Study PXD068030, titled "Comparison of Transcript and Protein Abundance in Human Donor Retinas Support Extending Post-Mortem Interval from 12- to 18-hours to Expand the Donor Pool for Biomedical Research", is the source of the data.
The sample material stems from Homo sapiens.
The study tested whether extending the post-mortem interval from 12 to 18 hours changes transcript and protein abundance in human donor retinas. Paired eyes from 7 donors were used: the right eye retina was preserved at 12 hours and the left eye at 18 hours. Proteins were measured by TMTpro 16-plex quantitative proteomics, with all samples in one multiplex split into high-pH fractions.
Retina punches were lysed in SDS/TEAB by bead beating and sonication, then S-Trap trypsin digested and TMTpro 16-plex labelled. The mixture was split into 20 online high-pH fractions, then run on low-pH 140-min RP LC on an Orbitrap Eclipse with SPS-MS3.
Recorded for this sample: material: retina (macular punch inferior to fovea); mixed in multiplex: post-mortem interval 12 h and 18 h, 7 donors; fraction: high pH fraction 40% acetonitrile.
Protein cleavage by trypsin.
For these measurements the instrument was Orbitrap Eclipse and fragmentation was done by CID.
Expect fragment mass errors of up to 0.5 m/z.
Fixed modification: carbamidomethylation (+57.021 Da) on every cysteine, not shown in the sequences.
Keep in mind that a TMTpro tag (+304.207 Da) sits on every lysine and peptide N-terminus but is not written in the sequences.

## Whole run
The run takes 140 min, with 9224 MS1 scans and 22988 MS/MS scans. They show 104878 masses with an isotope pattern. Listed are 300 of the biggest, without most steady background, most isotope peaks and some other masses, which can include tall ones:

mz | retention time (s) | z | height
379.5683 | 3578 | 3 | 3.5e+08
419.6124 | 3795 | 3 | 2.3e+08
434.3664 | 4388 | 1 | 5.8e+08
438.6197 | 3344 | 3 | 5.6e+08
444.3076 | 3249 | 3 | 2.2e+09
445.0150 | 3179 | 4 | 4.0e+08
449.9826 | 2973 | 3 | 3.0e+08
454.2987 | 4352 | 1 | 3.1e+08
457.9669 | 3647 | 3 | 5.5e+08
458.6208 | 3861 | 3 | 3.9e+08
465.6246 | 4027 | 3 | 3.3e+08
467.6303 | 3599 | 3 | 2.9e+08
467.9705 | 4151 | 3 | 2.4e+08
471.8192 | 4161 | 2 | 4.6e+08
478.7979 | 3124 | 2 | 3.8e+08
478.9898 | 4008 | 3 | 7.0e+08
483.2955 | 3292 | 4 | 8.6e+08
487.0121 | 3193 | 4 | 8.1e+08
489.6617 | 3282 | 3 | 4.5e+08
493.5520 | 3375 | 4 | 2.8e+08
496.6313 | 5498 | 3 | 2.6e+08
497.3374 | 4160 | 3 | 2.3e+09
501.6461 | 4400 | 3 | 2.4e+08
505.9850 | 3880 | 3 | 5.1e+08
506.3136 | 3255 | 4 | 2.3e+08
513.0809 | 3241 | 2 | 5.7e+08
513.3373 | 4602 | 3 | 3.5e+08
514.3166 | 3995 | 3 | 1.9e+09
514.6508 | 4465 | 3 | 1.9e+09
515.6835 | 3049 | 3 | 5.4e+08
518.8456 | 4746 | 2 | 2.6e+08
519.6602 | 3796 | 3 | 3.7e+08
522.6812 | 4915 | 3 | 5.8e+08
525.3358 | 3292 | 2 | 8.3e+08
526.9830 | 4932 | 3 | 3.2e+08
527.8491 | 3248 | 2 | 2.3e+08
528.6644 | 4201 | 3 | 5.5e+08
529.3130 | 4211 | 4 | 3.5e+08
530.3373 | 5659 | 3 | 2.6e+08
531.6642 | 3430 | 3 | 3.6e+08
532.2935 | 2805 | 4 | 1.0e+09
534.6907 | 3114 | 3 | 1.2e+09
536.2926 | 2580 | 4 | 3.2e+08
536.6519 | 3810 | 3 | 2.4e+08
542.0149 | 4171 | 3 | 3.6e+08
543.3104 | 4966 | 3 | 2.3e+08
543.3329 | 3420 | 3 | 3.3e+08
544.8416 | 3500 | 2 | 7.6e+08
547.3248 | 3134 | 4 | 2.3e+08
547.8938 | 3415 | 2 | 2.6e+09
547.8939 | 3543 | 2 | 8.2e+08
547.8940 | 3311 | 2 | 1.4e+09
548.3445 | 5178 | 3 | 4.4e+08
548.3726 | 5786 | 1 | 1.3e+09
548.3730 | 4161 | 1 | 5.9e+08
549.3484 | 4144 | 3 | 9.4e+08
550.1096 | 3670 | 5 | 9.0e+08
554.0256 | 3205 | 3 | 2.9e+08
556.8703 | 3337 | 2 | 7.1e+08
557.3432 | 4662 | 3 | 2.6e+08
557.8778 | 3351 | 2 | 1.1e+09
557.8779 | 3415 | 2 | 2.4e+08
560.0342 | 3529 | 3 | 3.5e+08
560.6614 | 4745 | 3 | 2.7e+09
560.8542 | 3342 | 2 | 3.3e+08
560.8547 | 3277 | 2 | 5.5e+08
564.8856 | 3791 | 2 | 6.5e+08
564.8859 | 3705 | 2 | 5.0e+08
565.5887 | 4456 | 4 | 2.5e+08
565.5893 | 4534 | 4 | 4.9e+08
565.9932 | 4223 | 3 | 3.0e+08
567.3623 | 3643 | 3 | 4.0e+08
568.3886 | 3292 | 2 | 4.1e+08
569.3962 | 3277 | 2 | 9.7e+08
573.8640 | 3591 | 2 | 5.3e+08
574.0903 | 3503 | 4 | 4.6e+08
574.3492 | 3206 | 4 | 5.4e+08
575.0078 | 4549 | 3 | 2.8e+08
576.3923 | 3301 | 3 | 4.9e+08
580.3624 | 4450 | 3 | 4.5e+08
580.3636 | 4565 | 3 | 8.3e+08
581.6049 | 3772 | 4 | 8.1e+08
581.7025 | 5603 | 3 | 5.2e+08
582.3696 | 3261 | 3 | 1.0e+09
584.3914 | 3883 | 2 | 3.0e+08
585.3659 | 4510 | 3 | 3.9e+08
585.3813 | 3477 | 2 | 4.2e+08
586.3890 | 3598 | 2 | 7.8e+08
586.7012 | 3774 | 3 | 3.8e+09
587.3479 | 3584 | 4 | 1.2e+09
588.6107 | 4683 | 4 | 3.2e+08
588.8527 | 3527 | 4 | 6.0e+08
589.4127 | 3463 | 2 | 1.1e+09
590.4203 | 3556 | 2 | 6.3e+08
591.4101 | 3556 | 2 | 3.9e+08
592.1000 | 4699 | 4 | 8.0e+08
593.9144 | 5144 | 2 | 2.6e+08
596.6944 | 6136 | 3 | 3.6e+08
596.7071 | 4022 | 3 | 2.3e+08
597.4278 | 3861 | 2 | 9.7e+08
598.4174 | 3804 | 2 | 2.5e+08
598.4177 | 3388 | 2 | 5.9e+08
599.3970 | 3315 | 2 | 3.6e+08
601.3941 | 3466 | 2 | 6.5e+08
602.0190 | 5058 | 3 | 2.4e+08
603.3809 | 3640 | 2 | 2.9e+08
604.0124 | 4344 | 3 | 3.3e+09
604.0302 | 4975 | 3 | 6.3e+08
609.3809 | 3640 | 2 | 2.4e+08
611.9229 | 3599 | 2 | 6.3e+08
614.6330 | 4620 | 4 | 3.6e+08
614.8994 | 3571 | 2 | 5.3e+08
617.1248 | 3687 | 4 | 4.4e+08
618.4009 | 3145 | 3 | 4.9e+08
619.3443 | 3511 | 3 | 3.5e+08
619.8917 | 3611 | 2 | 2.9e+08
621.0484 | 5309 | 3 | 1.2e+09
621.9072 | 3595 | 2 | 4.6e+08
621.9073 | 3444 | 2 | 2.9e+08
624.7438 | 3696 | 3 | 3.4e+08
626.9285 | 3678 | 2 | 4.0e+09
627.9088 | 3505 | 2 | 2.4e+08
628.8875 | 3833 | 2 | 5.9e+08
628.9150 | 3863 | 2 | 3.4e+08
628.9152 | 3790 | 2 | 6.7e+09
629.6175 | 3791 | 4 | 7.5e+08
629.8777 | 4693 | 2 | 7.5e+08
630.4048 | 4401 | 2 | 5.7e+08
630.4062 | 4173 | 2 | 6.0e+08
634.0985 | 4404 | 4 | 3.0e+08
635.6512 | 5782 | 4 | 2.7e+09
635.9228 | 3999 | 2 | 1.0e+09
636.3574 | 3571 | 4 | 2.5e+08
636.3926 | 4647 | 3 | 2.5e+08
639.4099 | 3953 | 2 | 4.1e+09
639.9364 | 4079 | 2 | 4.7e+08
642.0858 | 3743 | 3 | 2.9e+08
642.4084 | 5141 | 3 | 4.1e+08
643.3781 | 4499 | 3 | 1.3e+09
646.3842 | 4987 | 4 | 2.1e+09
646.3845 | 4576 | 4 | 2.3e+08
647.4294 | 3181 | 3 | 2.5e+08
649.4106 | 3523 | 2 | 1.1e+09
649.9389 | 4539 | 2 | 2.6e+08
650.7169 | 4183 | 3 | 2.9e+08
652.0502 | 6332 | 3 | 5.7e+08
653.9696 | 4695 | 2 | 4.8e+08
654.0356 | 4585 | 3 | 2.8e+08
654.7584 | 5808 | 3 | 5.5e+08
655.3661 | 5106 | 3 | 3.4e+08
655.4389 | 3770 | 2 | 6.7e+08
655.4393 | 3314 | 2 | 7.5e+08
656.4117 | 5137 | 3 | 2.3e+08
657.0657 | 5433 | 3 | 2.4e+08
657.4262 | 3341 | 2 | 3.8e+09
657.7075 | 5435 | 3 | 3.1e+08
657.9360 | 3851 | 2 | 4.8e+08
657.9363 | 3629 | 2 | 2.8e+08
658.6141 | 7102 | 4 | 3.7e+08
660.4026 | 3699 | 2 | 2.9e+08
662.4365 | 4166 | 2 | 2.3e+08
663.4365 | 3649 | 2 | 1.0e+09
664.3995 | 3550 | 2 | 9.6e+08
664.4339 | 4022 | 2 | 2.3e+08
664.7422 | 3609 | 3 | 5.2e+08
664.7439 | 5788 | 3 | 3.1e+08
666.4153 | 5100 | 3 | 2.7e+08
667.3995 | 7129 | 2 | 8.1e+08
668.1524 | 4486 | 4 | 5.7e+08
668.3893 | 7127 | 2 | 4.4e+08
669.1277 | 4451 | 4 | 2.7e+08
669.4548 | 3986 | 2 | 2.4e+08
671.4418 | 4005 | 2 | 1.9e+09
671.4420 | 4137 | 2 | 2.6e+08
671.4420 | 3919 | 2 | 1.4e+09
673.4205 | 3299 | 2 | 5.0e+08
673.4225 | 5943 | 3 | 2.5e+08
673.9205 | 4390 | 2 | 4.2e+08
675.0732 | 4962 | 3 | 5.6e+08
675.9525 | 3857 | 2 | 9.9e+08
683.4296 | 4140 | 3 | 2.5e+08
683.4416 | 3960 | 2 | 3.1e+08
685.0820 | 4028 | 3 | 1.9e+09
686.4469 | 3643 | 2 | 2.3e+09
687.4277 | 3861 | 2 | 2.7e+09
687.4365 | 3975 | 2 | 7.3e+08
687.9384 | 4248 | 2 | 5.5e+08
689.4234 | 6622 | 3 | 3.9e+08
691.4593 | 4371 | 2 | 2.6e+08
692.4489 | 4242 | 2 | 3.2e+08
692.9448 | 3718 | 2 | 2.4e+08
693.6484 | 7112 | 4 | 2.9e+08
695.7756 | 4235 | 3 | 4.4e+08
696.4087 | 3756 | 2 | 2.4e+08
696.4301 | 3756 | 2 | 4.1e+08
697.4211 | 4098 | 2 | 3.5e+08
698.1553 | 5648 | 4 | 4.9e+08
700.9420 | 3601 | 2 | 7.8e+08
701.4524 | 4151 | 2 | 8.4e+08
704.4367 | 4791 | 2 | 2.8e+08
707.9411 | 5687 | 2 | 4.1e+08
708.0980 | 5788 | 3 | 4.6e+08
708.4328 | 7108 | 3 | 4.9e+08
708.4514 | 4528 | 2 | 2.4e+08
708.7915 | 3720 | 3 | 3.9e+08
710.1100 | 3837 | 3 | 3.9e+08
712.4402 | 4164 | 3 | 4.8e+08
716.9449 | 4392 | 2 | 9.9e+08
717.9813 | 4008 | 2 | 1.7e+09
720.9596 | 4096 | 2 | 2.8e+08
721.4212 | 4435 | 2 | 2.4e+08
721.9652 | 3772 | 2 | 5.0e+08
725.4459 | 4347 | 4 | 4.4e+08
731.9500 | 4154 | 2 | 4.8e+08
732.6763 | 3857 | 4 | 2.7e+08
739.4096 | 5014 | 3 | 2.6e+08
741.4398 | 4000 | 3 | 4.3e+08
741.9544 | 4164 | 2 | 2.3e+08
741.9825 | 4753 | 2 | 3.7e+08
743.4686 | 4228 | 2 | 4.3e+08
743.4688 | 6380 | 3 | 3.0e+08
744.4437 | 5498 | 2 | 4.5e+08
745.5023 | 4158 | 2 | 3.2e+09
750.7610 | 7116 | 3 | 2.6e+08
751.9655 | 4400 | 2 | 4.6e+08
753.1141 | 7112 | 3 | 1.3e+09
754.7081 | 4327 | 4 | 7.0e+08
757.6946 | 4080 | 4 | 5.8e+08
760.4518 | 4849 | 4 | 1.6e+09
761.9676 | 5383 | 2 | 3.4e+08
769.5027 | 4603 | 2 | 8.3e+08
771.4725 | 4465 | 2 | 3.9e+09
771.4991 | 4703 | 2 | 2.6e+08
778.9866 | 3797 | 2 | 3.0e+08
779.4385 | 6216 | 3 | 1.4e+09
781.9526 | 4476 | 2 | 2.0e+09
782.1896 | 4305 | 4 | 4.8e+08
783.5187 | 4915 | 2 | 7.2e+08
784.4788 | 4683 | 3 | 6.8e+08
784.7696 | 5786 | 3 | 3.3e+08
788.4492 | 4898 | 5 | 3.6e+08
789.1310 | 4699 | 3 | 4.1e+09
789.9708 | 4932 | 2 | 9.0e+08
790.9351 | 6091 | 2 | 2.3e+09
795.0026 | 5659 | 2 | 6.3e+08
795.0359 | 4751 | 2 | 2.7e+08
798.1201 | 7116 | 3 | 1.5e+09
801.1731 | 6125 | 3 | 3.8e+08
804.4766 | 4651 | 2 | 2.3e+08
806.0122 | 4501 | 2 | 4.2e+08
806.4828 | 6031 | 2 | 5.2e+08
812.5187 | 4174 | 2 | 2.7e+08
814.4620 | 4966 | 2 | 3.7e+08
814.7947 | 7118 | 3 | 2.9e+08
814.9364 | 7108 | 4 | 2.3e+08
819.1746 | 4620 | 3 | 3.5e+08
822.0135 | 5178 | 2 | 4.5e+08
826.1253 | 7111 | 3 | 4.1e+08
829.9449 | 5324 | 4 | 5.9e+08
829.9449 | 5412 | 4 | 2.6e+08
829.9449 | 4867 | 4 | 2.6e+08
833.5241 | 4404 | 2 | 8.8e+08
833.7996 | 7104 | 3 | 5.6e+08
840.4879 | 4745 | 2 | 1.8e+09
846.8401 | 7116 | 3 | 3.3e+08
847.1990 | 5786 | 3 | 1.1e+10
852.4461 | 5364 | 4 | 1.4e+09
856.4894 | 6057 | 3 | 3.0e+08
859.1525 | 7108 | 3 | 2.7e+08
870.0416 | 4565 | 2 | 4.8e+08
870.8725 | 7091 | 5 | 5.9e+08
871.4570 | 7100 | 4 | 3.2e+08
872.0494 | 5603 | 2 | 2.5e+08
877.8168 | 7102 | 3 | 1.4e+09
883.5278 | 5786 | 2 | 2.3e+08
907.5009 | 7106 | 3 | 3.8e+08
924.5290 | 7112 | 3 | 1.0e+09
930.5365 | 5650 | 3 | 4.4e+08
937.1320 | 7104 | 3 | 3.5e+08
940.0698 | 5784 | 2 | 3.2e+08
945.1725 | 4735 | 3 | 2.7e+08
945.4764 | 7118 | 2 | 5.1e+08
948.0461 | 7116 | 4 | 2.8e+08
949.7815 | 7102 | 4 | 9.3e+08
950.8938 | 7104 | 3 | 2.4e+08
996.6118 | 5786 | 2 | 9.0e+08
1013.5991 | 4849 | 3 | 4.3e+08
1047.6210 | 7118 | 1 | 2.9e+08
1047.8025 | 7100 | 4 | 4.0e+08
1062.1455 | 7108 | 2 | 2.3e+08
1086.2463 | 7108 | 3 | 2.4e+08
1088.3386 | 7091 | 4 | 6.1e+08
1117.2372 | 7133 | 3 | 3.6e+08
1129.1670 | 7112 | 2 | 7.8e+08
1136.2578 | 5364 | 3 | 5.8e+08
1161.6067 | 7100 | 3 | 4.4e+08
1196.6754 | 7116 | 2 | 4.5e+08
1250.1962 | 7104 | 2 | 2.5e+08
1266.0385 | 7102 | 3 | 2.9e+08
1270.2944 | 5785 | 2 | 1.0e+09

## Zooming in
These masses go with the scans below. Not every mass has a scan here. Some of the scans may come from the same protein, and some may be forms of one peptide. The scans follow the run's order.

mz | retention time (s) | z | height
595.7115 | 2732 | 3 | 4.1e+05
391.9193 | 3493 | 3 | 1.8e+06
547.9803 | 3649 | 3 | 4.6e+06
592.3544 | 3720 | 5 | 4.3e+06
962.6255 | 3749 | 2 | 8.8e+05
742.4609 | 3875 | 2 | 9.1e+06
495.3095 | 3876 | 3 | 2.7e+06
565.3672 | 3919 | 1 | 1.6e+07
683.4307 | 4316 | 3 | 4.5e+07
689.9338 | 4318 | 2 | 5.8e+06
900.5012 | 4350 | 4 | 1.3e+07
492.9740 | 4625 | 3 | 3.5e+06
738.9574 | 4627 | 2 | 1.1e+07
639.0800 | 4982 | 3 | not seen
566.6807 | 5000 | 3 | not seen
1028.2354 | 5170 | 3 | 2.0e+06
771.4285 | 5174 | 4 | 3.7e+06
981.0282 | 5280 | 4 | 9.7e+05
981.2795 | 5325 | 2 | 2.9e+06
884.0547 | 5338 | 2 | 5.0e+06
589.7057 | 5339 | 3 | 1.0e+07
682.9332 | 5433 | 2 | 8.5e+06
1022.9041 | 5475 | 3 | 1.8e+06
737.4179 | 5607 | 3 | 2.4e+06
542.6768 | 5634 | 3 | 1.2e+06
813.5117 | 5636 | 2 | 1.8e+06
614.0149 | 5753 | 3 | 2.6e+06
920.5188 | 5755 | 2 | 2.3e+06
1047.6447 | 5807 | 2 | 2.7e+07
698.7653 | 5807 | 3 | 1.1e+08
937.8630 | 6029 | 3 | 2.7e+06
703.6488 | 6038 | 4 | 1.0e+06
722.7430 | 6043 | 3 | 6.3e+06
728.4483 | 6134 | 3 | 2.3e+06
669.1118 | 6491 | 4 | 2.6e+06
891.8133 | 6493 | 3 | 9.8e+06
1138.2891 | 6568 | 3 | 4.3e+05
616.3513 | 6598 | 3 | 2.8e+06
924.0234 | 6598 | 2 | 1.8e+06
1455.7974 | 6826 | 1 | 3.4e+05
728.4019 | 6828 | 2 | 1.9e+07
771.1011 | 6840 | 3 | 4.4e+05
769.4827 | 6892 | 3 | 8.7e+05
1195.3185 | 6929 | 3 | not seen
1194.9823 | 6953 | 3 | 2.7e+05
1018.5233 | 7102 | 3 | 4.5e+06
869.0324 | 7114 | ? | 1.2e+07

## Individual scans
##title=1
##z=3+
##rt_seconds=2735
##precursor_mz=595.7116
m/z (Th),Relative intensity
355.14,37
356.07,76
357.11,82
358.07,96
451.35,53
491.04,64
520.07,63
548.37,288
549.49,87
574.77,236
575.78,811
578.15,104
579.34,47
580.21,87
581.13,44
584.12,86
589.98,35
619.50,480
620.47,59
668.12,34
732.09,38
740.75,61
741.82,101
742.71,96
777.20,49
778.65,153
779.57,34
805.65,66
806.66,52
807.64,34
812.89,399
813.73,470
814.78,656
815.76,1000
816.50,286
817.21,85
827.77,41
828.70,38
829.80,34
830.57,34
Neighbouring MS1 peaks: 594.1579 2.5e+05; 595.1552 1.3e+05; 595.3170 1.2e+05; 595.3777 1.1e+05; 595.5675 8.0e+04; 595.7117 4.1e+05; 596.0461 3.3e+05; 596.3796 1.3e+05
Peptide: SQVWKPK
Conf.: 0.95
Assigned peaks: y1 (451.35); y2 (548.37); y2 13C (549.49); y4++ (584.12); b3 or b5++ (619.50); b6++ (668.12); b4 (805.65)

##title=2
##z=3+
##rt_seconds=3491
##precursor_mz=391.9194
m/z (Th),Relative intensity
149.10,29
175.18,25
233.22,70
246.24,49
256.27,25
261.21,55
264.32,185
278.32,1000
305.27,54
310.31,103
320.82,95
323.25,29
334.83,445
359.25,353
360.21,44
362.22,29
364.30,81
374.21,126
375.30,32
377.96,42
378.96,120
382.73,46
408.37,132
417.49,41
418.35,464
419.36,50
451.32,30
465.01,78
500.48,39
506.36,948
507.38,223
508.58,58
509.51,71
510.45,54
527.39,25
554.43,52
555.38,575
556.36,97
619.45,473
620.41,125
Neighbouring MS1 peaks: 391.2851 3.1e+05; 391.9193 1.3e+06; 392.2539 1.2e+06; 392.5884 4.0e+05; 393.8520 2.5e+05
Peptide: LHLFLAR
Conf.: 0.99
Assigned peaks: y1 (175.18); y2 (246.24); b2++ (278.32); y5++ (310.31); b3++ (334.83); y3 (359.25); y3 13C (360.21); y6++ (378.96); b4++ (408.37); b1 (418.35); b1 13C (419.36); b5++ (465.01); b6++ (500.48); y4 (506.36); y4 13C (507.38); a2 (527.39); b2 (555.38); b2 13C (556.36); y5 (619.45); y5 13C (620.41)

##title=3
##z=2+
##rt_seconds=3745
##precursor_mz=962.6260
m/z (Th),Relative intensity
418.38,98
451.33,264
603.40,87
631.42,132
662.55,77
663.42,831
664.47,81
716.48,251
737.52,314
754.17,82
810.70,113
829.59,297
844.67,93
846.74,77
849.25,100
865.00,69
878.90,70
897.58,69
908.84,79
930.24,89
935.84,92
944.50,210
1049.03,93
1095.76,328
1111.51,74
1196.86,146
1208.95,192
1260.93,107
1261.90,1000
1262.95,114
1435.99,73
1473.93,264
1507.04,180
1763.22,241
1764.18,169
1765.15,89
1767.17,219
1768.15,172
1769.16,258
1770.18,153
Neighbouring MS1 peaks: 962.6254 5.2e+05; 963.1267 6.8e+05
Peptide: IANLLKPDK
Conf.: 0.99
Assigned peaks: b1 (418.38); y1 (451.33); b3 (603.40); b6++ (631.42); y3 (663.42); y3 13C (664.47); b4 (716.48); b8++ (737.52); y8++ (754.17); b5 (829.59); y4 (1095.76); y5 (1208.95); b6 (1261.90); b6 13C (1262.95); y7 (1435.99); b8 (1473.93); y8 (1507.04)

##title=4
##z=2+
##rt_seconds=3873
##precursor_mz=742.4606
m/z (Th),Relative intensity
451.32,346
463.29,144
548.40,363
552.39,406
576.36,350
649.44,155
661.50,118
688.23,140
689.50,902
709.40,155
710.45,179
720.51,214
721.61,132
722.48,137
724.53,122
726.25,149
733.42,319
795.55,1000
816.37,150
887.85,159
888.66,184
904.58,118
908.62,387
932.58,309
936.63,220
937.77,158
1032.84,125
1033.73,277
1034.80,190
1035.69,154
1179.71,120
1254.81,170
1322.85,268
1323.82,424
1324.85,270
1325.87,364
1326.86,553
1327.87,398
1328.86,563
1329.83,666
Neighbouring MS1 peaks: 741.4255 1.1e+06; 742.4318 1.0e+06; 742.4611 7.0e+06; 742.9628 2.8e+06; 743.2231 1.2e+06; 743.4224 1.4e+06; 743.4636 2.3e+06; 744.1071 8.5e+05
Peptide: GTLIGWTK
Conf.: 0.95
Assigned peaks: y1 (451.32); b2 (463.29); a3 (548.40); y2 (552.39); b3 (576.36); a4 (661.50); b4 (689.50); y3-H2O (720.51); y3-H2O 13C (721.61); p-H2O++ (733.42); y4 (795.55); a6 (904.58); y5 (908.62); b6 (932.58); b7 (1033.73); b7 13C (1034.80)

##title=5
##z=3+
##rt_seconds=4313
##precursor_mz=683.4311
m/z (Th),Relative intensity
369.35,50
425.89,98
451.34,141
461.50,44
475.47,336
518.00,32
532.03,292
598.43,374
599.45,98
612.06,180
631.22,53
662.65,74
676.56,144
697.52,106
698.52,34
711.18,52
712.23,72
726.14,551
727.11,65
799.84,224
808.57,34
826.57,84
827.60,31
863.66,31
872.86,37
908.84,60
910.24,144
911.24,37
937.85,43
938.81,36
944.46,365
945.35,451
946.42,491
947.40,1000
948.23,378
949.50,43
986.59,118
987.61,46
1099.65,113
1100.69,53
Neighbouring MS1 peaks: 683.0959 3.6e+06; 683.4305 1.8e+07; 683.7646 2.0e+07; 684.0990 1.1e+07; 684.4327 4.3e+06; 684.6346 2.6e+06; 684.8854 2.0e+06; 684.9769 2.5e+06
Peptide: KLVLCEVFK
Conf.: 0.99
Assigned peaks: b1++ (369.35); b2++ (425.89); y1 (451.34); b3++ (475.47); b4++ (532.03); y2 (598.43); y2 13C (599.45); b5++ (612.06); b6++ (676.56); y3 (697.52); y3 13C (698.52); b7++ (726.14); b8++ (799.84); y4-H2O (808.57); y4 (826.57); y4 13C (827.60); y5 (986.59); y5 13C (987.61); y6 (1099.65); y6 13C (1100.69)

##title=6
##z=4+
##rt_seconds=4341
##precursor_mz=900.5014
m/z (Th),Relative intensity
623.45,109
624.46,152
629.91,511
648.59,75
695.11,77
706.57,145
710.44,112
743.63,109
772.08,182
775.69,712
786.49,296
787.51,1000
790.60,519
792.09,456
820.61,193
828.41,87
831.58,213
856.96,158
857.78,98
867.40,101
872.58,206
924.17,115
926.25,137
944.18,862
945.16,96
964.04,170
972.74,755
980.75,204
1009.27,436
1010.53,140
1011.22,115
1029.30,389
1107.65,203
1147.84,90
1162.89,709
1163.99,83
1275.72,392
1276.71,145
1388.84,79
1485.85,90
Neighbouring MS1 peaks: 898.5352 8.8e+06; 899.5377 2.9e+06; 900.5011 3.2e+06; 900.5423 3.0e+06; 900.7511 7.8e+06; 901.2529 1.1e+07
Peptide: SALGAMGQWQLEVGDPAPLGAGNLGPELIK with an M+1 precursor
Conf.: 0.20
Alternatives: AIQTLQMELQQIMKGNFSAFMQK with an M+1 precursor, probability 0.05
Another sequence also explains some of the peaks.
Assigned peaks (first sequence): y12++ (743.63); y13++ (792.09); b16-H2O++ (964.04); b16++ (972.74); y12 (1485.85)

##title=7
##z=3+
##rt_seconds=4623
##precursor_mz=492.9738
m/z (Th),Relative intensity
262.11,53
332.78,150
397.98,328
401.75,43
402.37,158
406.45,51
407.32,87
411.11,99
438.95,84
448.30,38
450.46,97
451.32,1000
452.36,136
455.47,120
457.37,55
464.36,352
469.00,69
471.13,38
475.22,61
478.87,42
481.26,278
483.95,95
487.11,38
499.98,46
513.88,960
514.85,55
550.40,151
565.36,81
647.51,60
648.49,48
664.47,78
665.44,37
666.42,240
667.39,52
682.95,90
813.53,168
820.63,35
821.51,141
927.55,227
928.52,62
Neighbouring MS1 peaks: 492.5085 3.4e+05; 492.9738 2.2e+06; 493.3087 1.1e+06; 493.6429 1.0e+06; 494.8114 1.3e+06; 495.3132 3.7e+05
Peptide: LFTFNVK
Conf.: 0.99
Assigned peaks: y3++ (332.78); y4++ (406.45); b4++ (407.32); y1 (451.32); y1 13C (452.36); b5-H2O++ (455.47); b5++ (464.36); p-H2O+++ (487.11); b6++ (513.88); y2 (550.40); b2 (565.36); y3-NH3 (647.51); y3 (664.47); y3 13C (665.44); b3 (666.42); b3 13C (667.39); b4 (813.53); b5 (927.55); b5 13C (928.52)

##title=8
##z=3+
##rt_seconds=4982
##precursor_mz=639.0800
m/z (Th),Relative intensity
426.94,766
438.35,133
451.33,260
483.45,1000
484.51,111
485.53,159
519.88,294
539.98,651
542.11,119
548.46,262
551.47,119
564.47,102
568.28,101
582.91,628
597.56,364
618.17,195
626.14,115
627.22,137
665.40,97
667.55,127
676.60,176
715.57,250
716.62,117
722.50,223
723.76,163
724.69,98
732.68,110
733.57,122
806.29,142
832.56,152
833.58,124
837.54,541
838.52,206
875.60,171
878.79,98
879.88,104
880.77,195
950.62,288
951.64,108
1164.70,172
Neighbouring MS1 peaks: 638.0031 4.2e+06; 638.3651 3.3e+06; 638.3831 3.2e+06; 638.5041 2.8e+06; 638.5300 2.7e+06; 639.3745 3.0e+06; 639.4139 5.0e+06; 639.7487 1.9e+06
Peptide: LAILHLIN[+0.9840]GTIK
Conf.: 0.99
Assigned peaks: b5++ (426.94); y1 (451.33); b6++ (483.45); b7++ (539.98); y2 (564.47); b8++ (597.56); b9++ (626.14); y3 (665.40); b10-H2O++ (667.55); b10++ (676.60); b4 (715.57); b4 13C (716.62); y4 (722.50); y5 (837.54); y5 13C (838.52); y6 (950.62); y6 13C (951.64)

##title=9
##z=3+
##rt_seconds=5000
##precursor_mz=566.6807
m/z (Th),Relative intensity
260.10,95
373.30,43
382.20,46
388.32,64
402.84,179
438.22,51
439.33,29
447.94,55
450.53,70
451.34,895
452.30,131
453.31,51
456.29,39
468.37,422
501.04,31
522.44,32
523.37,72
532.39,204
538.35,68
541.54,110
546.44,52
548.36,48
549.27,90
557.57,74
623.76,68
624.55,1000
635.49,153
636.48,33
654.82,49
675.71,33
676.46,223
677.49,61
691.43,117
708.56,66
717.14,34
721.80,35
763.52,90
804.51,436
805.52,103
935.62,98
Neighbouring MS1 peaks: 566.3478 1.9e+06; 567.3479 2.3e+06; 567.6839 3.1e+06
Peptide: FAPAIMQALK
Conf.: 0.99
Assigned peaks: b5++ (402.84); y5++ (447.94); y1 (451.34); b6++ (468.37); b2 (523.37); b7++ (532.39); y2-H2O (546.44); b9++ (624.55); y3 (635.49); y3 13C (636.48); b4 (691.43); y4 (763.52); b5 (804.51); b5 13C (805.52); b6 (935.62)

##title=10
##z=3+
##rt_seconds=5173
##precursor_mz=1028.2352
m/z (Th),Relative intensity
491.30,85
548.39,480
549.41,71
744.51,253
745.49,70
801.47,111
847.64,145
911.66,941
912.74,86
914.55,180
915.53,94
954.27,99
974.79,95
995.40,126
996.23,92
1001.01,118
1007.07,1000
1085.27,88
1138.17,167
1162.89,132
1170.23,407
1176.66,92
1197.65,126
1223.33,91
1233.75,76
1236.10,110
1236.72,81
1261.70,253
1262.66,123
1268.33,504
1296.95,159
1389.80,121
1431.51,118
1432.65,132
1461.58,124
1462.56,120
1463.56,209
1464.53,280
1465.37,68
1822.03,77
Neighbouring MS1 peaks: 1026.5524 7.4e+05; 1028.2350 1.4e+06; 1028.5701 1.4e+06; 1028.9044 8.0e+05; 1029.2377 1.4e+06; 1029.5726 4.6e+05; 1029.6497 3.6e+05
Peptide: WFYIDFGGVKPM[+15.9949]GSEPVPK
Conf.: 0.99
Assigned peaks: b1 (491.30); y2 (548.39); y2 13C (549.41); y4 (744.51); y4 13C (745.49); b3 (801.47); y10++ (847.64); b10++ (911.66); b4 (914.55); b4 13C (915.53); y13++ (954.27); y15++ (1085.27); b15++ (1170.23); b6 (1176.66); y17++ (1223.33); b7 (1233.75); y9 (1261.70); y9 13C (1262.66); b17++ (1268.33); y18++ (1296.95); b9 (1389.80); b10 (1822.03)

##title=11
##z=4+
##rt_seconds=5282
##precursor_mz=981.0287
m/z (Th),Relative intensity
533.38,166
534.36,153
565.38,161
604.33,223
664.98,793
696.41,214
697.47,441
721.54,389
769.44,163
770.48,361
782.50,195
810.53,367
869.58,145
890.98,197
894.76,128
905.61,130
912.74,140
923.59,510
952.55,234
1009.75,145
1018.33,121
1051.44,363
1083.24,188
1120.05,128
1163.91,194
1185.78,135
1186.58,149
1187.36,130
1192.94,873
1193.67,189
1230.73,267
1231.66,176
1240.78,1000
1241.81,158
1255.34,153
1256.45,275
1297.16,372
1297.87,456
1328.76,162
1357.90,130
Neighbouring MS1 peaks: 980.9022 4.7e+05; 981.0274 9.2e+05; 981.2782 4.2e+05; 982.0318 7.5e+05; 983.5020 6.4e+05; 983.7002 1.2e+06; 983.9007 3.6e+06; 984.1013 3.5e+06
Peptide: FIPLKPCFYQDFEADIPPQHVSMTK
Conf.: 0.90
Assigned peaks: b2 (565.38); b5++ (604.33); y9++ (664.98); y10++ (721.54); y4 (770.48); y5 (869.58); y20+++ (905.61); b11++ (1009.75); b20+++ (1018.33); b21+++ (1051.44); b12++ (1083.24); b15++ (1240.78); b16++ (1297.16); y9 (1328.76); y20++ (1357.90)

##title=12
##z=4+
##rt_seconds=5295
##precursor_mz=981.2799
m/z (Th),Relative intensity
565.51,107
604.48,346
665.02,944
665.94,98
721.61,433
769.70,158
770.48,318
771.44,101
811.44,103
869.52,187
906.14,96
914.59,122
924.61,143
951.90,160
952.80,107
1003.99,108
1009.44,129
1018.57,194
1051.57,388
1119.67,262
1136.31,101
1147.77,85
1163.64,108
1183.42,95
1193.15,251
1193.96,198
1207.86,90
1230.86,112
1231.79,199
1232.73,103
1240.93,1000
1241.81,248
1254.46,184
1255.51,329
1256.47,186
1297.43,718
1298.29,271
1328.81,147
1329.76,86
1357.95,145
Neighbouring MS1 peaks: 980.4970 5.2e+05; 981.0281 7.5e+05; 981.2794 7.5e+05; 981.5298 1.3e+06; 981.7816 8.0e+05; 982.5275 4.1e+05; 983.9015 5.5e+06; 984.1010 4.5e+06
Peptide: FIPLKPCFYQDFEADIPPQHVSMTK with an M+1 precursor
Conf.: 0.90
Assigned peaks: b2 (565.51); b5++ (604.48); y9++ (665.02); y10++ (721.61); y4 (770.48); y4 13C (771.44); y5 (869.52); b20+++ (1018.57); b21+++ (1051.57); b13++ (1147.77); b14++ (1183.42); b5 (1207.86); y8 (1231.79); y8 13C (1232.73); b15++ (1240.93); b16++ (1297.43); y9 (1328.81); y9 13C (1329.76); y20++ (1357.95)

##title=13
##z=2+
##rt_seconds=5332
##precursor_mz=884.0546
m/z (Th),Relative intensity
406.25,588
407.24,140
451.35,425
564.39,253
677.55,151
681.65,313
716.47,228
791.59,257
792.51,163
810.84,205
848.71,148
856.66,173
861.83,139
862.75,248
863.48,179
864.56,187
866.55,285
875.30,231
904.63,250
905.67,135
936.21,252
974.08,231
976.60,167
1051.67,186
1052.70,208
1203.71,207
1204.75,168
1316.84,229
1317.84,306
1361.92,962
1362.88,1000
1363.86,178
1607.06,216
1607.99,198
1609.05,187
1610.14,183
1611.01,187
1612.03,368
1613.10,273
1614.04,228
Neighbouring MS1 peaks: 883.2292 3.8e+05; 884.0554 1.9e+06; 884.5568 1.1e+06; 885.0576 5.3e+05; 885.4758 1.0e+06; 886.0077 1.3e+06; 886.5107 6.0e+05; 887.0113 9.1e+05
Peptide: TPGGVFLNLLK
Conf.: 0.99
Assigned peaks: b1 (406.25); b1 13C (407.24); y1 (451.35); y2 (564.39); y3 (677.55); y10++ (681.65); b5 (716.47); y4 (791.59); y4 13C (792.51); b6 (863.48); p-H2O++ (875.30); y5 (904.63); y5 13C (905.67); b7 (976.60); y6 (1051.67); b9 (1203.71); b9 13C (1204.75); b10 (1316.84); y10 (1361.92); y10 13C (1362.88)

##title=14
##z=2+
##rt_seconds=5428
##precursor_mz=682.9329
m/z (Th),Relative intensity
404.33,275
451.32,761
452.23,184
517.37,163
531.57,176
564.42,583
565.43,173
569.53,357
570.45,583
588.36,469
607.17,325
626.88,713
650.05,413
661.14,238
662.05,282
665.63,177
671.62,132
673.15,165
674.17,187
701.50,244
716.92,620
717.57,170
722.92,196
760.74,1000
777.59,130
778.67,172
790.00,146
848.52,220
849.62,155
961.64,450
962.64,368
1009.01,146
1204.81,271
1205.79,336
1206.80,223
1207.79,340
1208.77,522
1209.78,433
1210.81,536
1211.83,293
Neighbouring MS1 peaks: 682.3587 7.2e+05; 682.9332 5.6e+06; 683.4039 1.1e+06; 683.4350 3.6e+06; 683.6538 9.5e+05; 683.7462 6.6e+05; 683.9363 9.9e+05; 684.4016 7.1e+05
Peptide: VLALFQLTR
Conf.: 0.95
Assigned peaks: b1 (404.33); y4 or b2 (517.37); b3-H2O (570.45); b3 (588.36); p-H2O++ (674.17); b4 (701.50); y6 (777.59); y7 or b5 (848.52); y8 (961.64)

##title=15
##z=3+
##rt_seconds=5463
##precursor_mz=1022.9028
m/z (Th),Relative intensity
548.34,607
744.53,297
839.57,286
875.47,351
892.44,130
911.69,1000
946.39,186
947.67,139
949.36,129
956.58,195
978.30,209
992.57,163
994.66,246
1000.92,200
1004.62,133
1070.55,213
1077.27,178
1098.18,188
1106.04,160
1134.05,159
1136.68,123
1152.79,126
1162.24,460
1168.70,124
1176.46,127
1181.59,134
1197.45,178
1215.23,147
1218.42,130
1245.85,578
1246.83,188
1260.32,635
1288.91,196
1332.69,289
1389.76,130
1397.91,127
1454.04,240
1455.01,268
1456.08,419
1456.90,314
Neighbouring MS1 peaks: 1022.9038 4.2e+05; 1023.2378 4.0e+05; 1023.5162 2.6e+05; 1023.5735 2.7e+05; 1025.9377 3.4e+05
Compared with scan 10, this peptide measures about 16.00 Da lighter. The peaks in common include scan 10's b6, b9, b10++, y2 and y4. Moved by the same mass, divided by the ion's charge: that scan's b15++ to 1162.24, b17++ to 1260.32, y9 to 1245.85, y10++ to 839.57, y13++ to 946.39.
Peptide: WFYIDFGGVKPMGSEPVPK
Conf.: 0.99
Assigned peaks: y2 (548.34); y4 (744.53); y10++ (839.57); b10++ (911.69); y13++ (946.39); y15++ (1077.27); y16++ (1134.05); b15++ (1162.24); b6 (1176.46); y17++ (1215.23); y9 (1245.85); y9 13C (1246.83); b17++ (1260.32); y18++ (1288.91); b9 (1389.76)

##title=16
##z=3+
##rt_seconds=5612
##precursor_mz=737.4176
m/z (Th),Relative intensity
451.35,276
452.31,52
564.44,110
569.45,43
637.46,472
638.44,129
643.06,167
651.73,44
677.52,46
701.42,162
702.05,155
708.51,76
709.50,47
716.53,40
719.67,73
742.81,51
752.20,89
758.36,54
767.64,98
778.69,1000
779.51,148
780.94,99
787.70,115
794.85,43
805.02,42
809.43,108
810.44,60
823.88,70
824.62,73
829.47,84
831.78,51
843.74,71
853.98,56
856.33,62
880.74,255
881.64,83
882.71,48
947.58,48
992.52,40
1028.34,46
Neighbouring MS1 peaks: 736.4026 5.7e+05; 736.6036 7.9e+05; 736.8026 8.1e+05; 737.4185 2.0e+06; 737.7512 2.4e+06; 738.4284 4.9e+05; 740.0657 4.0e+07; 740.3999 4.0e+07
Peptide: ILSDYGTTFVTAWK
Conf.: 0.90
Assigned peaks: y1 (451.35); y1 13C (452.31); y2 (637.46); y2 13C (638.44); b9-H2O++ (643.06); b10++ (701.42); y3 (708.51); b11++ (752.20); b12-H2O++ (778.69); b12++ (787.70); y4 (809.43); y4 13C (810.44); b13++ (880.74)

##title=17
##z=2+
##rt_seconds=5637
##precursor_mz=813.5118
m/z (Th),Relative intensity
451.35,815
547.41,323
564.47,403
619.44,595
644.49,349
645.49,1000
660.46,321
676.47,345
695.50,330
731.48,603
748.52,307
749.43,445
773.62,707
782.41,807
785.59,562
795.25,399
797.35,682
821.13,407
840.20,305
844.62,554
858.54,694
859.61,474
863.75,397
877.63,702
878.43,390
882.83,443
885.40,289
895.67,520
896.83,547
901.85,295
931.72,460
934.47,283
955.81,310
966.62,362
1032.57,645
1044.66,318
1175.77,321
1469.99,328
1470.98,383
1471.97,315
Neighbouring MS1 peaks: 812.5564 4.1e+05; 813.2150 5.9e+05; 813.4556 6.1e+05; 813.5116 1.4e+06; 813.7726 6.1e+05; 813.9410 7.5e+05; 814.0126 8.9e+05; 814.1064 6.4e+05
Peptide: LELALSMIK
Conf.: 0.99
Assigned peaks: y1 (451.35); b2 (547.41); y2 (564.47); b3 (660.46); y3 (695.50); b4 (731.48); y4 (782.41); b5 (844.62); y5 (895.67); b6 (931.72); y6 (966.62); b7-H2O (1044.66); b8 (1175.77)

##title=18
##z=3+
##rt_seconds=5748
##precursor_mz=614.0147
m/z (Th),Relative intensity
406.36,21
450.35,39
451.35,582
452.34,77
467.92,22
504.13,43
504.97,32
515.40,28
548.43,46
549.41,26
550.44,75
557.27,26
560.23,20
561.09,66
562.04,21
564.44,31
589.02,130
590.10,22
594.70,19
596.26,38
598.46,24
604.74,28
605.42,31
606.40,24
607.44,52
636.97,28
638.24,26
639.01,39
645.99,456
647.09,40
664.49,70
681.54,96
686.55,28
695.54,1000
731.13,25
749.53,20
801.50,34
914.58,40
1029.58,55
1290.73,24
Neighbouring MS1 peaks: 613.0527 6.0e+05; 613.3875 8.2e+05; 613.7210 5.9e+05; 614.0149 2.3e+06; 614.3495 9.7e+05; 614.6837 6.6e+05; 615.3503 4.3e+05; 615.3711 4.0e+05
Peptide: WFYIDFGGVK
Conf.: 0.99
Assigned peaks: y5++ (406.36); y1 (451.35); y1 13C (452.34); b5++ (515.40); y2 (550.44); b6++ (589.02); y3 (607.44); b8-H2O++ (636.97); b8++ (645.99); y4 (664.49); b9-H2O++ (686.55); b9++ (695.54); b3 (801.50); b4 (914.58); b5 (1029.58); b8 (1290.73)

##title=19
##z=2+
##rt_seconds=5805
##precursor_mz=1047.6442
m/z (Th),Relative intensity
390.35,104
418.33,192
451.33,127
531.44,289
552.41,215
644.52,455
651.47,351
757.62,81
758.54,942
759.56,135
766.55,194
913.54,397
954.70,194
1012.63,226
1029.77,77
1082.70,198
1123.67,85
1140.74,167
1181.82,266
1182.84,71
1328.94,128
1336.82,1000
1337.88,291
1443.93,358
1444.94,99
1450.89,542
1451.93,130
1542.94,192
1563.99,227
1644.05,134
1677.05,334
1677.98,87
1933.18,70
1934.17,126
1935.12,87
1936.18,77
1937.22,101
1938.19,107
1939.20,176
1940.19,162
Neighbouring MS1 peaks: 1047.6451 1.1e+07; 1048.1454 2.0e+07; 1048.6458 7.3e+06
Peptide: ILLNPVQVFDVTK
Conf.: 0.99
Assigned peaks: a1 (390.35); b1 (418.33); y1 (451.33); b2 (531.44); y2 (552.41); b3 (644.52); y3 (651.47); b4 (758.54); b4 13C (759.56); y4 (766.55); y5 (913.54); b6 (954.70); y6 (1012.63); b7 (1082.70); y7-NH3 (1123.67); y7 (1140.74); b8 (1181.82); b8 13C (1182.84); b9 (1328.94); y9 (1336.82); y9 13C (1337.88); b10 (1443.93); b10 13C (1444.94); y10 (1450.89); y10 13C (1451.93); b11 (1542.94); y11 (1563.99); b12 (1644.05); y12 (1677.05); y12 13C (1677.98)

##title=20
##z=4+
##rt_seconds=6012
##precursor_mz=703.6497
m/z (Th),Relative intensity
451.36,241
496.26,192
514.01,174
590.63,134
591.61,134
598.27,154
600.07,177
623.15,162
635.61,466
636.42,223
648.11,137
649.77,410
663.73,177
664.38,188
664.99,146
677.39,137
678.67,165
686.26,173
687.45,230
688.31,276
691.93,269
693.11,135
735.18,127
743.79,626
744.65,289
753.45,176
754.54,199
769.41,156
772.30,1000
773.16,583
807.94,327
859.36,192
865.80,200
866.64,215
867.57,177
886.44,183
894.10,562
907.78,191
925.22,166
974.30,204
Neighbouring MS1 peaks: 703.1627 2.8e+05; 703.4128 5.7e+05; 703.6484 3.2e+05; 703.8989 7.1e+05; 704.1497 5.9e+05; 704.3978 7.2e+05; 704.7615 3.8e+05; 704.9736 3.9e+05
Peptide: SITFLCGDAGPLAVAAVLYHK
Conf.: 0.90
Assigned peaks: y1 (451.36); y11+++ (496.26); y16+++ (649.77); y11++ (743.79); b4 (753.45); y12++ (772.30); y13++ or y20+++ (807.94); b5 (866.64); b16++ (925.22)

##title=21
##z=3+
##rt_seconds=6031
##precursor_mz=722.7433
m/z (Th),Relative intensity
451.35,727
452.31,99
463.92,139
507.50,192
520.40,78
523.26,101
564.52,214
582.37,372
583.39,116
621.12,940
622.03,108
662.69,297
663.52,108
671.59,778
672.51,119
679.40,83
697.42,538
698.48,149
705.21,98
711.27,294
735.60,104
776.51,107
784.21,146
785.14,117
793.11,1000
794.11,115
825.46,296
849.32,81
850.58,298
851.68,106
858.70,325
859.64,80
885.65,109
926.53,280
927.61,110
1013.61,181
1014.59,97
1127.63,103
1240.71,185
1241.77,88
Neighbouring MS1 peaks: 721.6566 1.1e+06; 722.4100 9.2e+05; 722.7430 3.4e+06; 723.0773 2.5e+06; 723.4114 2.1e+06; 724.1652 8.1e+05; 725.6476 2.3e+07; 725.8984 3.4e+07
Peptide: AFLTLYNLTQDMK
Conf.: 0.99
Assigned peaks: y1 (451.35); y1 13C (452.31); y5++ (463.92); b6++ (507.50); y6++ (520.40); b2 (523.26); b7++ (564.52); y2 (582.37); y2 13C (583.39); b8++ (621.12); b9++ (671.59); y3-H2O (679.40); y3 (697.42); y3 13C (698.48); b10++ (735.60); b11++ (793.11); y4 (825.46); b5 (850.58); b5 13C (851.68); b12++ (858.70); y5 (926.53); y5 13C (927.61); b6 (1013.61); b6 13C (1014.59); b7 (1127.63); b8 (1240.71); b8 13C (1241.77)

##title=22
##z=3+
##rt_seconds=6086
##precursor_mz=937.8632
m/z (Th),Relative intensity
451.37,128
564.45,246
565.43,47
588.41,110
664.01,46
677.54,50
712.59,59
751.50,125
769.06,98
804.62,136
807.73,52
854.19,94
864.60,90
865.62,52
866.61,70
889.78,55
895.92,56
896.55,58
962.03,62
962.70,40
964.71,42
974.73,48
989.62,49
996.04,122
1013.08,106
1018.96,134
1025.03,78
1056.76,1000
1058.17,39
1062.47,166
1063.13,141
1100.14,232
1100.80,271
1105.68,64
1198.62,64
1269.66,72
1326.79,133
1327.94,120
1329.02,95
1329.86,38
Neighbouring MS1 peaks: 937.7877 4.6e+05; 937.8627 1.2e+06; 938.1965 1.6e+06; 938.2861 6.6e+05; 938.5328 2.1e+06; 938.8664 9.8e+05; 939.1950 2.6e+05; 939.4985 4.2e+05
Peptide: SITFLCGDAGPLAVAAVLYHK
Conf.: 0.90
Assigned peaks: y1 (451.37); y2 (588.41); b10++ (664.01); b11++ (712.59); y3 (751.50); b12++ (769.06); b13++ (804.62); b14++ (854.19); y4 (864.60); y4 13C (865.62); b5 (866.61); b15++ (889.78); y16-H2O++ (964.71); b17++ (974.73); y7 (1105.68); b8 (1198.62); b9 (1269.66); b10 (1326.79); b10 13C (1327.94)

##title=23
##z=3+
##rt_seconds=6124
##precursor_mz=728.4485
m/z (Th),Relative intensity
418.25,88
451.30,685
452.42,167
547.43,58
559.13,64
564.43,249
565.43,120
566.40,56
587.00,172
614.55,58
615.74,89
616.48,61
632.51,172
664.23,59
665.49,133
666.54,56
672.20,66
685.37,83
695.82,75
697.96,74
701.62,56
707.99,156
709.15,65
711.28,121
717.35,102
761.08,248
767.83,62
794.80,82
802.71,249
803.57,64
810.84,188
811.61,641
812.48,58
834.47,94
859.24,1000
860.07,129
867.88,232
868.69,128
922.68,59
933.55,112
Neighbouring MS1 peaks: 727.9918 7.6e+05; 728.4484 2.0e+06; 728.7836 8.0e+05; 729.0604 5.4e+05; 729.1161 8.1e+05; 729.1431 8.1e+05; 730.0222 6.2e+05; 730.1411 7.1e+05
Peptide: no reliable match

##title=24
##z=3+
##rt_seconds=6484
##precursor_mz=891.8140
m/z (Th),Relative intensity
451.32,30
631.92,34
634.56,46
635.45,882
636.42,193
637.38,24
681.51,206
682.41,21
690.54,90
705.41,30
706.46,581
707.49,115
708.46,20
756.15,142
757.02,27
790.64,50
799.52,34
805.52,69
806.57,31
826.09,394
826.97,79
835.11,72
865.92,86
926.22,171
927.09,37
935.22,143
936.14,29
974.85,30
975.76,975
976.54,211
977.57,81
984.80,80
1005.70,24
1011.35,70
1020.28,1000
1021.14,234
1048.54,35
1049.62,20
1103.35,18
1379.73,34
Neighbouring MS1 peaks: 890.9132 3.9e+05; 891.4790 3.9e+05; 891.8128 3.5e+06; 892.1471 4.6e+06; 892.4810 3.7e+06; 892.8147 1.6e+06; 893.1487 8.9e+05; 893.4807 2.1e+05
Peptide: DSWNAGIMTVMSALSVAPSK
Conf.: 0.90
Assigned peaks: y1 (451.32); y3 (635.45); y3 13C (636.42); b10-H2O++ (681.51); b10++ (690.54); y4 (706.46); y4 13C (707.49); b11++ (756.15); b12++ (799.52); y5 (805.52); y5 13C (806.57); b13-H2O++ (826.09); b13++ (835.11); b15-H2O++ (926.22); b15++ (935.22); b16-H2O++ (975.76); b16++ (984.80); y7 (1005.70); b17++ (1020.28); b7 (1048.54); b7 13C (1049.62); b10 (1379.73)

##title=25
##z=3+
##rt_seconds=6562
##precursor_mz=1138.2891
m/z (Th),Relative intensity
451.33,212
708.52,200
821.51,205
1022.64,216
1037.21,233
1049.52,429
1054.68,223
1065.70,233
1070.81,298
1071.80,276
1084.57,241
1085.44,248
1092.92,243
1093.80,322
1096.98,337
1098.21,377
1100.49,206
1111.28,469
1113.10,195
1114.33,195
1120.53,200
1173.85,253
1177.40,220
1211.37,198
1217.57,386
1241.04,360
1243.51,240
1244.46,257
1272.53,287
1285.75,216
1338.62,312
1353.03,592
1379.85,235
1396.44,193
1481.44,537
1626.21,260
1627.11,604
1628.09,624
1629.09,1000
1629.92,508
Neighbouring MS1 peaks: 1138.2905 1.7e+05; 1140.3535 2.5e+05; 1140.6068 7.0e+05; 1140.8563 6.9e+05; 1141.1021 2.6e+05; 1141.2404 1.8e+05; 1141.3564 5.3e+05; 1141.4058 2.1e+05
Peptide: FYYNVESCGSLRPETIVLSALSGLK with an M+1 precursor
Conf.: 0.90
Assigned peaks: y1 (451.33); y4 (708.52); y5 (821.51); b15++ (1054.68); y8 (1092.92); b16++ (1111.28); b6 (1120.53); y9-H2O (1173.85); y20++ (1211.37); b18++ (1217.57); b21++ (1353.03); b22++ (1396.44); b24++ (1481.44)

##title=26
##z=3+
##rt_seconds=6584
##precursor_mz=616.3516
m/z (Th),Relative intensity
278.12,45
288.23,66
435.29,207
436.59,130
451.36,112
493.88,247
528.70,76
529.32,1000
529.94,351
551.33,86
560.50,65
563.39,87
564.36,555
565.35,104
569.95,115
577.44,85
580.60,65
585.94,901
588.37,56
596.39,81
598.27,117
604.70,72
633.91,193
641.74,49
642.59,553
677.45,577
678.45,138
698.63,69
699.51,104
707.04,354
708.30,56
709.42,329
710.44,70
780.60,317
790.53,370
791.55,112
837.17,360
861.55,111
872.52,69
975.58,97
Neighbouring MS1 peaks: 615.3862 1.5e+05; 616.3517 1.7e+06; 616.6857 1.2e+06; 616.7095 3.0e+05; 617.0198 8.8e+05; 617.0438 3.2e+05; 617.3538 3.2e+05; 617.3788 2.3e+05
Peptide: GAYIYNALIEFIR
Conf.: 0.99
Assigned peaks: y2 (288.23); y3 (435.29); b6++ (493.88); b7++ (529.32); y4 (564.36); y4 13C (565.35); y9++ (569.95); b8++ (585.94); b3 (596.39); b9++ (642.59); y5 (677.45); y5 13C (678.45); b10++ (707.04); b4 (709.42); b4 13C (710.44); b11++ (780.60); y6 (790.53); y6 13C (791.55); b12++ (837.17); y7 (861.55); b5 (872.52); y8 (975.58)

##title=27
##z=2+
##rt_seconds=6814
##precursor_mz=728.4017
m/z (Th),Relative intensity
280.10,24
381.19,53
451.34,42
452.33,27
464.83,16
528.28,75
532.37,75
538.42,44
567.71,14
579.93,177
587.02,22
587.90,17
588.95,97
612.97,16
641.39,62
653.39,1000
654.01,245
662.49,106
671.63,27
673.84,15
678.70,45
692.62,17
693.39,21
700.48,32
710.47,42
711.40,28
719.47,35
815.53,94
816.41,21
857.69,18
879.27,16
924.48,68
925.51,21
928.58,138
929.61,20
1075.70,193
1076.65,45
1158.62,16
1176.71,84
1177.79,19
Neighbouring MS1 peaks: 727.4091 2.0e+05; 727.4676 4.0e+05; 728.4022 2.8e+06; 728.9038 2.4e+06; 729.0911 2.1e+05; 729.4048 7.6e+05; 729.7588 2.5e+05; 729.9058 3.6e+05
Peptide: NLPWLFTFN
Conf.: 0.99
Assigned peaks: y2 (280.10); y3 (381.19); y4 (528.28); b2 (532.37); y5 (641.39); p-H2O++ (719.47); b4 (815.53); b4 13C (816.41); y7 (924.48); y7 13C (925.51); b5 (928.58); b5 13C (929.61); b6 (1075.70); b6 13C (1076.65); b7 (1176.71); b7 13C (1177.79)

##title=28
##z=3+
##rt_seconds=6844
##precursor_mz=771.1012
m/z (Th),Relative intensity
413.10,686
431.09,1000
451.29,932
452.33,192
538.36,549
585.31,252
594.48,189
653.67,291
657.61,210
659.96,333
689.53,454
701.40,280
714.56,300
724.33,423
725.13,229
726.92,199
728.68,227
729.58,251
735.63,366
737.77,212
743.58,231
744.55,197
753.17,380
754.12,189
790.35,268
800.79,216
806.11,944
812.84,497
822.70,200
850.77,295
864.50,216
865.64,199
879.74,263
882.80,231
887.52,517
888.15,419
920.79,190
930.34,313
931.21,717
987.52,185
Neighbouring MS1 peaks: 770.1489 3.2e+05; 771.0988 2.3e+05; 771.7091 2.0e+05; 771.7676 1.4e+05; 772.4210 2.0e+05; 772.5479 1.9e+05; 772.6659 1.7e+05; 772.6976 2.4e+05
Peptide: NLQSLITLMEYYSK
Conf.: 0.90
Assigned peaks: y1 (451.29); y1 13C (452.33); y2 (538.36); b8-H2O++ (585.31); b8++ (594.48); b9++ (659.96); y3 (701.40); b10++ (724.33); b11++ (806.11); y4 (864.50); b12++ (887.52); b13++ (931.21)

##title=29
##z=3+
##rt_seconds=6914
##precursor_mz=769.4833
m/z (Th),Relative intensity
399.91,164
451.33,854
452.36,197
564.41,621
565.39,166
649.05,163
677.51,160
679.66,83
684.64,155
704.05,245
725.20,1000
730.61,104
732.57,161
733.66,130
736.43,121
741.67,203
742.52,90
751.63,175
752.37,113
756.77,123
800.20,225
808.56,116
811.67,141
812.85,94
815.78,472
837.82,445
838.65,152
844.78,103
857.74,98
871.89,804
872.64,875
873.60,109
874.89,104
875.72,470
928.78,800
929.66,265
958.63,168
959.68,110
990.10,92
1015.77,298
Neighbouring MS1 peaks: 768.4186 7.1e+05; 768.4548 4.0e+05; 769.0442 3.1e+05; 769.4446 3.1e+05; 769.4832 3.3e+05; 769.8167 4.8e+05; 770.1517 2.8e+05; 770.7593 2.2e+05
Peptide: VLIGALSPGLAADFLLK
Conf.: 0.90
Assigned peaks: y1 (451.33); y1 13C (452.36); y2 (564.41); y2 13C (565.39); b11++ (649.05); y3 (677.51); b12++ (684.64); b14++ (815.78); b15++ (871.89); b16++ (928.78); b7 (958.63); b7 13C (959.68)

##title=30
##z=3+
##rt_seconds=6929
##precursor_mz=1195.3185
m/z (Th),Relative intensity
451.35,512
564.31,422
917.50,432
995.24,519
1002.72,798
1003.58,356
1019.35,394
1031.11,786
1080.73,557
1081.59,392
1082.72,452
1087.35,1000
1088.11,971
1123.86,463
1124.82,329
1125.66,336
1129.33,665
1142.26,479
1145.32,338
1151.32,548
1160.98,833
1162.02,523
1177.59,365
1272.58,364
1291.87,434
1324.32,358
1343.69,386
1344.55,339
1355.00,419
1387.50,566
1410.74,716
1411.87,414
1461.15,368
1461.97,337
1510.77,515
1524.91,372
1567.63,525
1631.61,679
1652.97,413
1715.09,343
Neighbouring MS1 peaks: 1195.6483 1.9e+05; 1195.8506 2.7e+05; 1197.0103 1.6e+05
Peptide: EN[+0.9840]TLLHLFAGGCGGTVGAIFTCPLEVIK
Conf.: 0.85
Assigned peaks: y1 (451.35); y2 (564.31); b15++ (917.50); y6 (1002.72); y6 13C (1003.58); b18++ (1031.11); b20++ (1160.98); b22++ (1291.87); y23++ (1355.00); y9 (1410.74); y9 13C (1411.87); b25++ (1461.15); b26++ (1510.77); b27++ (1567.63)

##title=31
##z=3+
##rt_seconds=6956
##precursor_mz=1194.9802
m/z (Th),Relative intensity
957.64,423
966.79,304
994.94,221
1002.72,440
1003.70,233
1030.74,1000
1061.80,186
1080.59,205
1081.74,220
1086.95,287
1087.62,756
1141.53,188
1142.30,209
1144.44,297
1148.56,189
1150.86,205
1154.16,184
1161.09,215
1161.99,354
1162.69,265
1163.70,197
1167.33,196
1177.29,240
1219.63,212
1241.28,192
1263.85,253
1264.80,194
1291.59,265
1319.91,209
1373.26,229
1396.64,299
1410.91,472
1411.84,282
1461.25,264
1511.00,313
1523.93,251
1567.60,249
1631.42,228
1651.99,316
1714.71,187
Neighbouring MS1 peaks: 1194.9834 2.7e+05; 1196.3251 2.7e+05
Against scan 30, the neutral mass is about 1.01 Da lighter. Recurring here: that scan's b18++, b20++, b22++, y6 and y9.
Peptide: ENTLLHLFAGGCGGTVGAIFTCPLEVIK
Conf.: 0.90
Assigned peaks: b16-H2O++ (957.64); b16++ (966.79); b17++ (994.94); y6 (1002.72); y6 13C (1003.70); b18++ (1030.74); b20++ (1161.09); y7 (1162.69); y7 13C (1163.70); y8 (1263.85); y8 13C (1264.80); b22++ (1291.59); b24++ (1396.64); y9 (1410.91); y9 13C (1411.84); y10 (1523.93); y12 (1651.99)

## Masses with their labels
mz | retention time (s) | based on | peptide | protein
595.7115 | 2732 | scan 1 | SQVWKPK | MMAA
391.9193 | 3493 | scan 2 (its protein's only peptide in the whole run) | LHLFLAR | PNMA1 (rests on one peptide)
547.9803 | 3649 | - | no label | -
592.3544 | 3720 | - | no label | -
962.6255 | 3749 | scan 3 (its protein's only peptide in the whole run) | IANLLKPDK | RBP1 (rests on one peptide)
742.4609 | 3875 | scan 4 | GTLIGWTK | HKDC1
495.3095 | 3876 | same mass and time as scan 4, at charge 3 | GTLIGWTK | HKDC1
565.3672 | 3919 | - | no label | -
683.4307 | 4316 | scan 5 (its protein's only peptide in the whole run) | KLVLCEVFK | GLUL (rests on one peptide)
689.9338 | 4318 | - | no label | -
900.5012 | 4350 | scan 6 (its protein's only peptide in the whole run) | SALGAMGQWQLEVGDPAPLGAGNLGPELIK with an M+1 precursor (only a guess) | DPCD, if the peptide is right (rests on one peptide)
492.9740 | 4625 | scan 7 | LFTFNVK | EPB41L2
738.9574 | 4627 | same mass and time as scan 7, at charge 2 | LFTFNVK | EPB41L2
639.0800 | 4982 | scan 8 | LAILHLIN[+0.9840]GTIK | VIRMA
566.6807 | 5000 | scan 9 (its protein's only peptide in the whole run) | FAPAIMQALK | THNSL1 (rests on one peptide)
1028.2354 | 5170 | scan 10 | WFYIDFGGVKPM[+15.9949]GSEPVPK | SLC25A13
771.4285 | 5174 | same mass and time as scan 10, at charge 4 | WFYIDFGGVKPM[+15.9949]GSEPVPK | SLC25A13
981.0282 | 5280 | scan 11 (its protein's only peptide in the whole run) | FIPLKPCFYQDFEADIPPQHVSMTK | SCAMP5 (rests on one peptide)
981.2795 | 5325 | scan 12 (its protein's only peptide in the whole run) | FIPLKPCFYQDFEADIPPQHVSMTK with an M+1 precursor | SCAMP5 (rests on one peptide)
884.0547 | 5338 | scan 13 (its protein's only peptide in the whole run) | TPGGVFLNLLK | PHAX (rests on one peptide)
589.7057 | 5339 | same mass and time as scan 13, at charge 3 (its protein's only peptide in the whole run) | TPGGVFLNLLK | PHAX (rests on one peptide)
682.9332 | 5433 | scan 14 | VLALFQLTR | HKDC1
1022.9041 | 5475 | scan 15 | WFYIDFGGVKPMGSEPVPK | SLC25A13
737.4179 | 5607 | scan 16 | ILSDYGTTFVTAWK | AVL9
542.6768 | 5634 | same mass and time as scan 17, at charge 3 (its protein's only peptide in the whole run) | LELALSMIK | PDE4DIP (or a close relative) (rests on one peptide)
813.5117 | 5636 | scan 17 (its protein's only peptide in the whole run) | LELALSMIK | PDE4DIP (or a close relative) (rests on one peptide)
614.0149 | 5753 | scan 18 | WFYIDFGGVK | SLC25A13
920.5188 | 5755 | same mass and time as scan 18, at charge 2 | WFYIDFGGVK | SLC25A13
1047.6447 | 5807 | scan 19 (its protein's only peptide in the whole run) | ILLNPVQVFDVTK | DGKE (rests on one peptide)
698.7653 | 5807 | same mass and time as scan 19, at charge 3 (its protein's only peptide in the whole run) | ILLNPVQVFDVTK | DGKE (rests on one peptide)
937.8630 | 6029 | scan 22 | SITFLCGDAGPLAVAAVLYHK | LANCL1
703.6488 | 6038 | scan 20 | SITFLCGDAGPLAVAAVLYHK | LANCL1
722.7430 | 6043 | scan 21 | AFLTLYNLTQDMK | LANCL1
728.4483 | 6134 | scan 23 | no label | -
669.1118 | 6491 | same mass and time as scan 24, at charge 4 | DSWNAGIMTVMSALSVAPSK | MICOS13
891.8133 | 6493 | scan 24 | DSWNAGIMTVMSALSVAPSK | MICOS13
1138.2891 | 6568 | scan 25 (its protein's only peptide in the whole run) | FYYNVESCGSLRPETIVLSALSGLK with an M+1 precursor | POLR2C (rests on one peptide)
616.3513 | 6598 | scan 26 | GAYIYNALIEFIR | TARS1
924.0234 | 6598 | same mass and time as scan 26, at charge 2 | GAYIYNALIEFIR | TARS1
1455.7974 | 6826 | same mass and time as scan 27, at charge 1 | NLPWLFTFN | EPB41L2
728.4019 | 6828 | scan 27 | NLPWLFTFN | EPB41L2
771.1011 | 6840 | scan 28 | NLQSLITLMEYYSK | VIRMA
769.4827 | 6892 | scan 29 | VLIGALSPGLAADFLLK | MMAA
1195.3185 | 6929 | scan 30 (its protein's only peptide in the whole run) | EN[+0.9840]TLLHLFAGGCGGTVGAIFTCPLEVIK | SLC25A33 (rests on one peptide)
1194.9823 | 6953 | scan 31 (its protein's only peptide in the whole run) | ENTLLHLFAGGCGGTVGAIFTCPLEVIK | SLC25A33 (rests on one peptide)
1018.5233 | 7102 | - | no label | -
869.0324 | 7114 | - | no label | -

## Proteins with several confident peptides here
- Scans 1 and 29: 2 peptides of Methylmalonic aciduria type A protein, mitochondrial (MMAA, Q8IVH4). These scans cover residues 317-323 and 396-412 of its 418 residues.
- Scans 4 and 14: 2 peptides of Hexokinase HKDC1 (HKDC1, Q2TB90). These scans cover residues 473-481 and 613-620 of its 917 residues.
- Scans 7 and 27: 2 peptides of Band 4.1-like protein 2 (EPB41L2, O43491). These scans cover residues 285-295 of its 1005 residues.
- Scans 8 and 28: 2 peptides of Protein virilizer homolog (VIRMA, Q69YN4). These scans cover residues 821-834 and 1240-1251 of its 1812 residues.
- Scans 10, 15 and 18: 2 peptides of Electrogenic aspartate/glutamate antiporter SLC25A13, mitochondrial (SLC25A13, Q9UJS0). These scans cover residues 606-624 of its 675 residues.
- Scans 20, 21 and 22: 2 peptides of Glutathione S-transferase LANCL1 (LANCL1, O43813). These scans cover residues 103-123 and 331-343 of its 399 residues.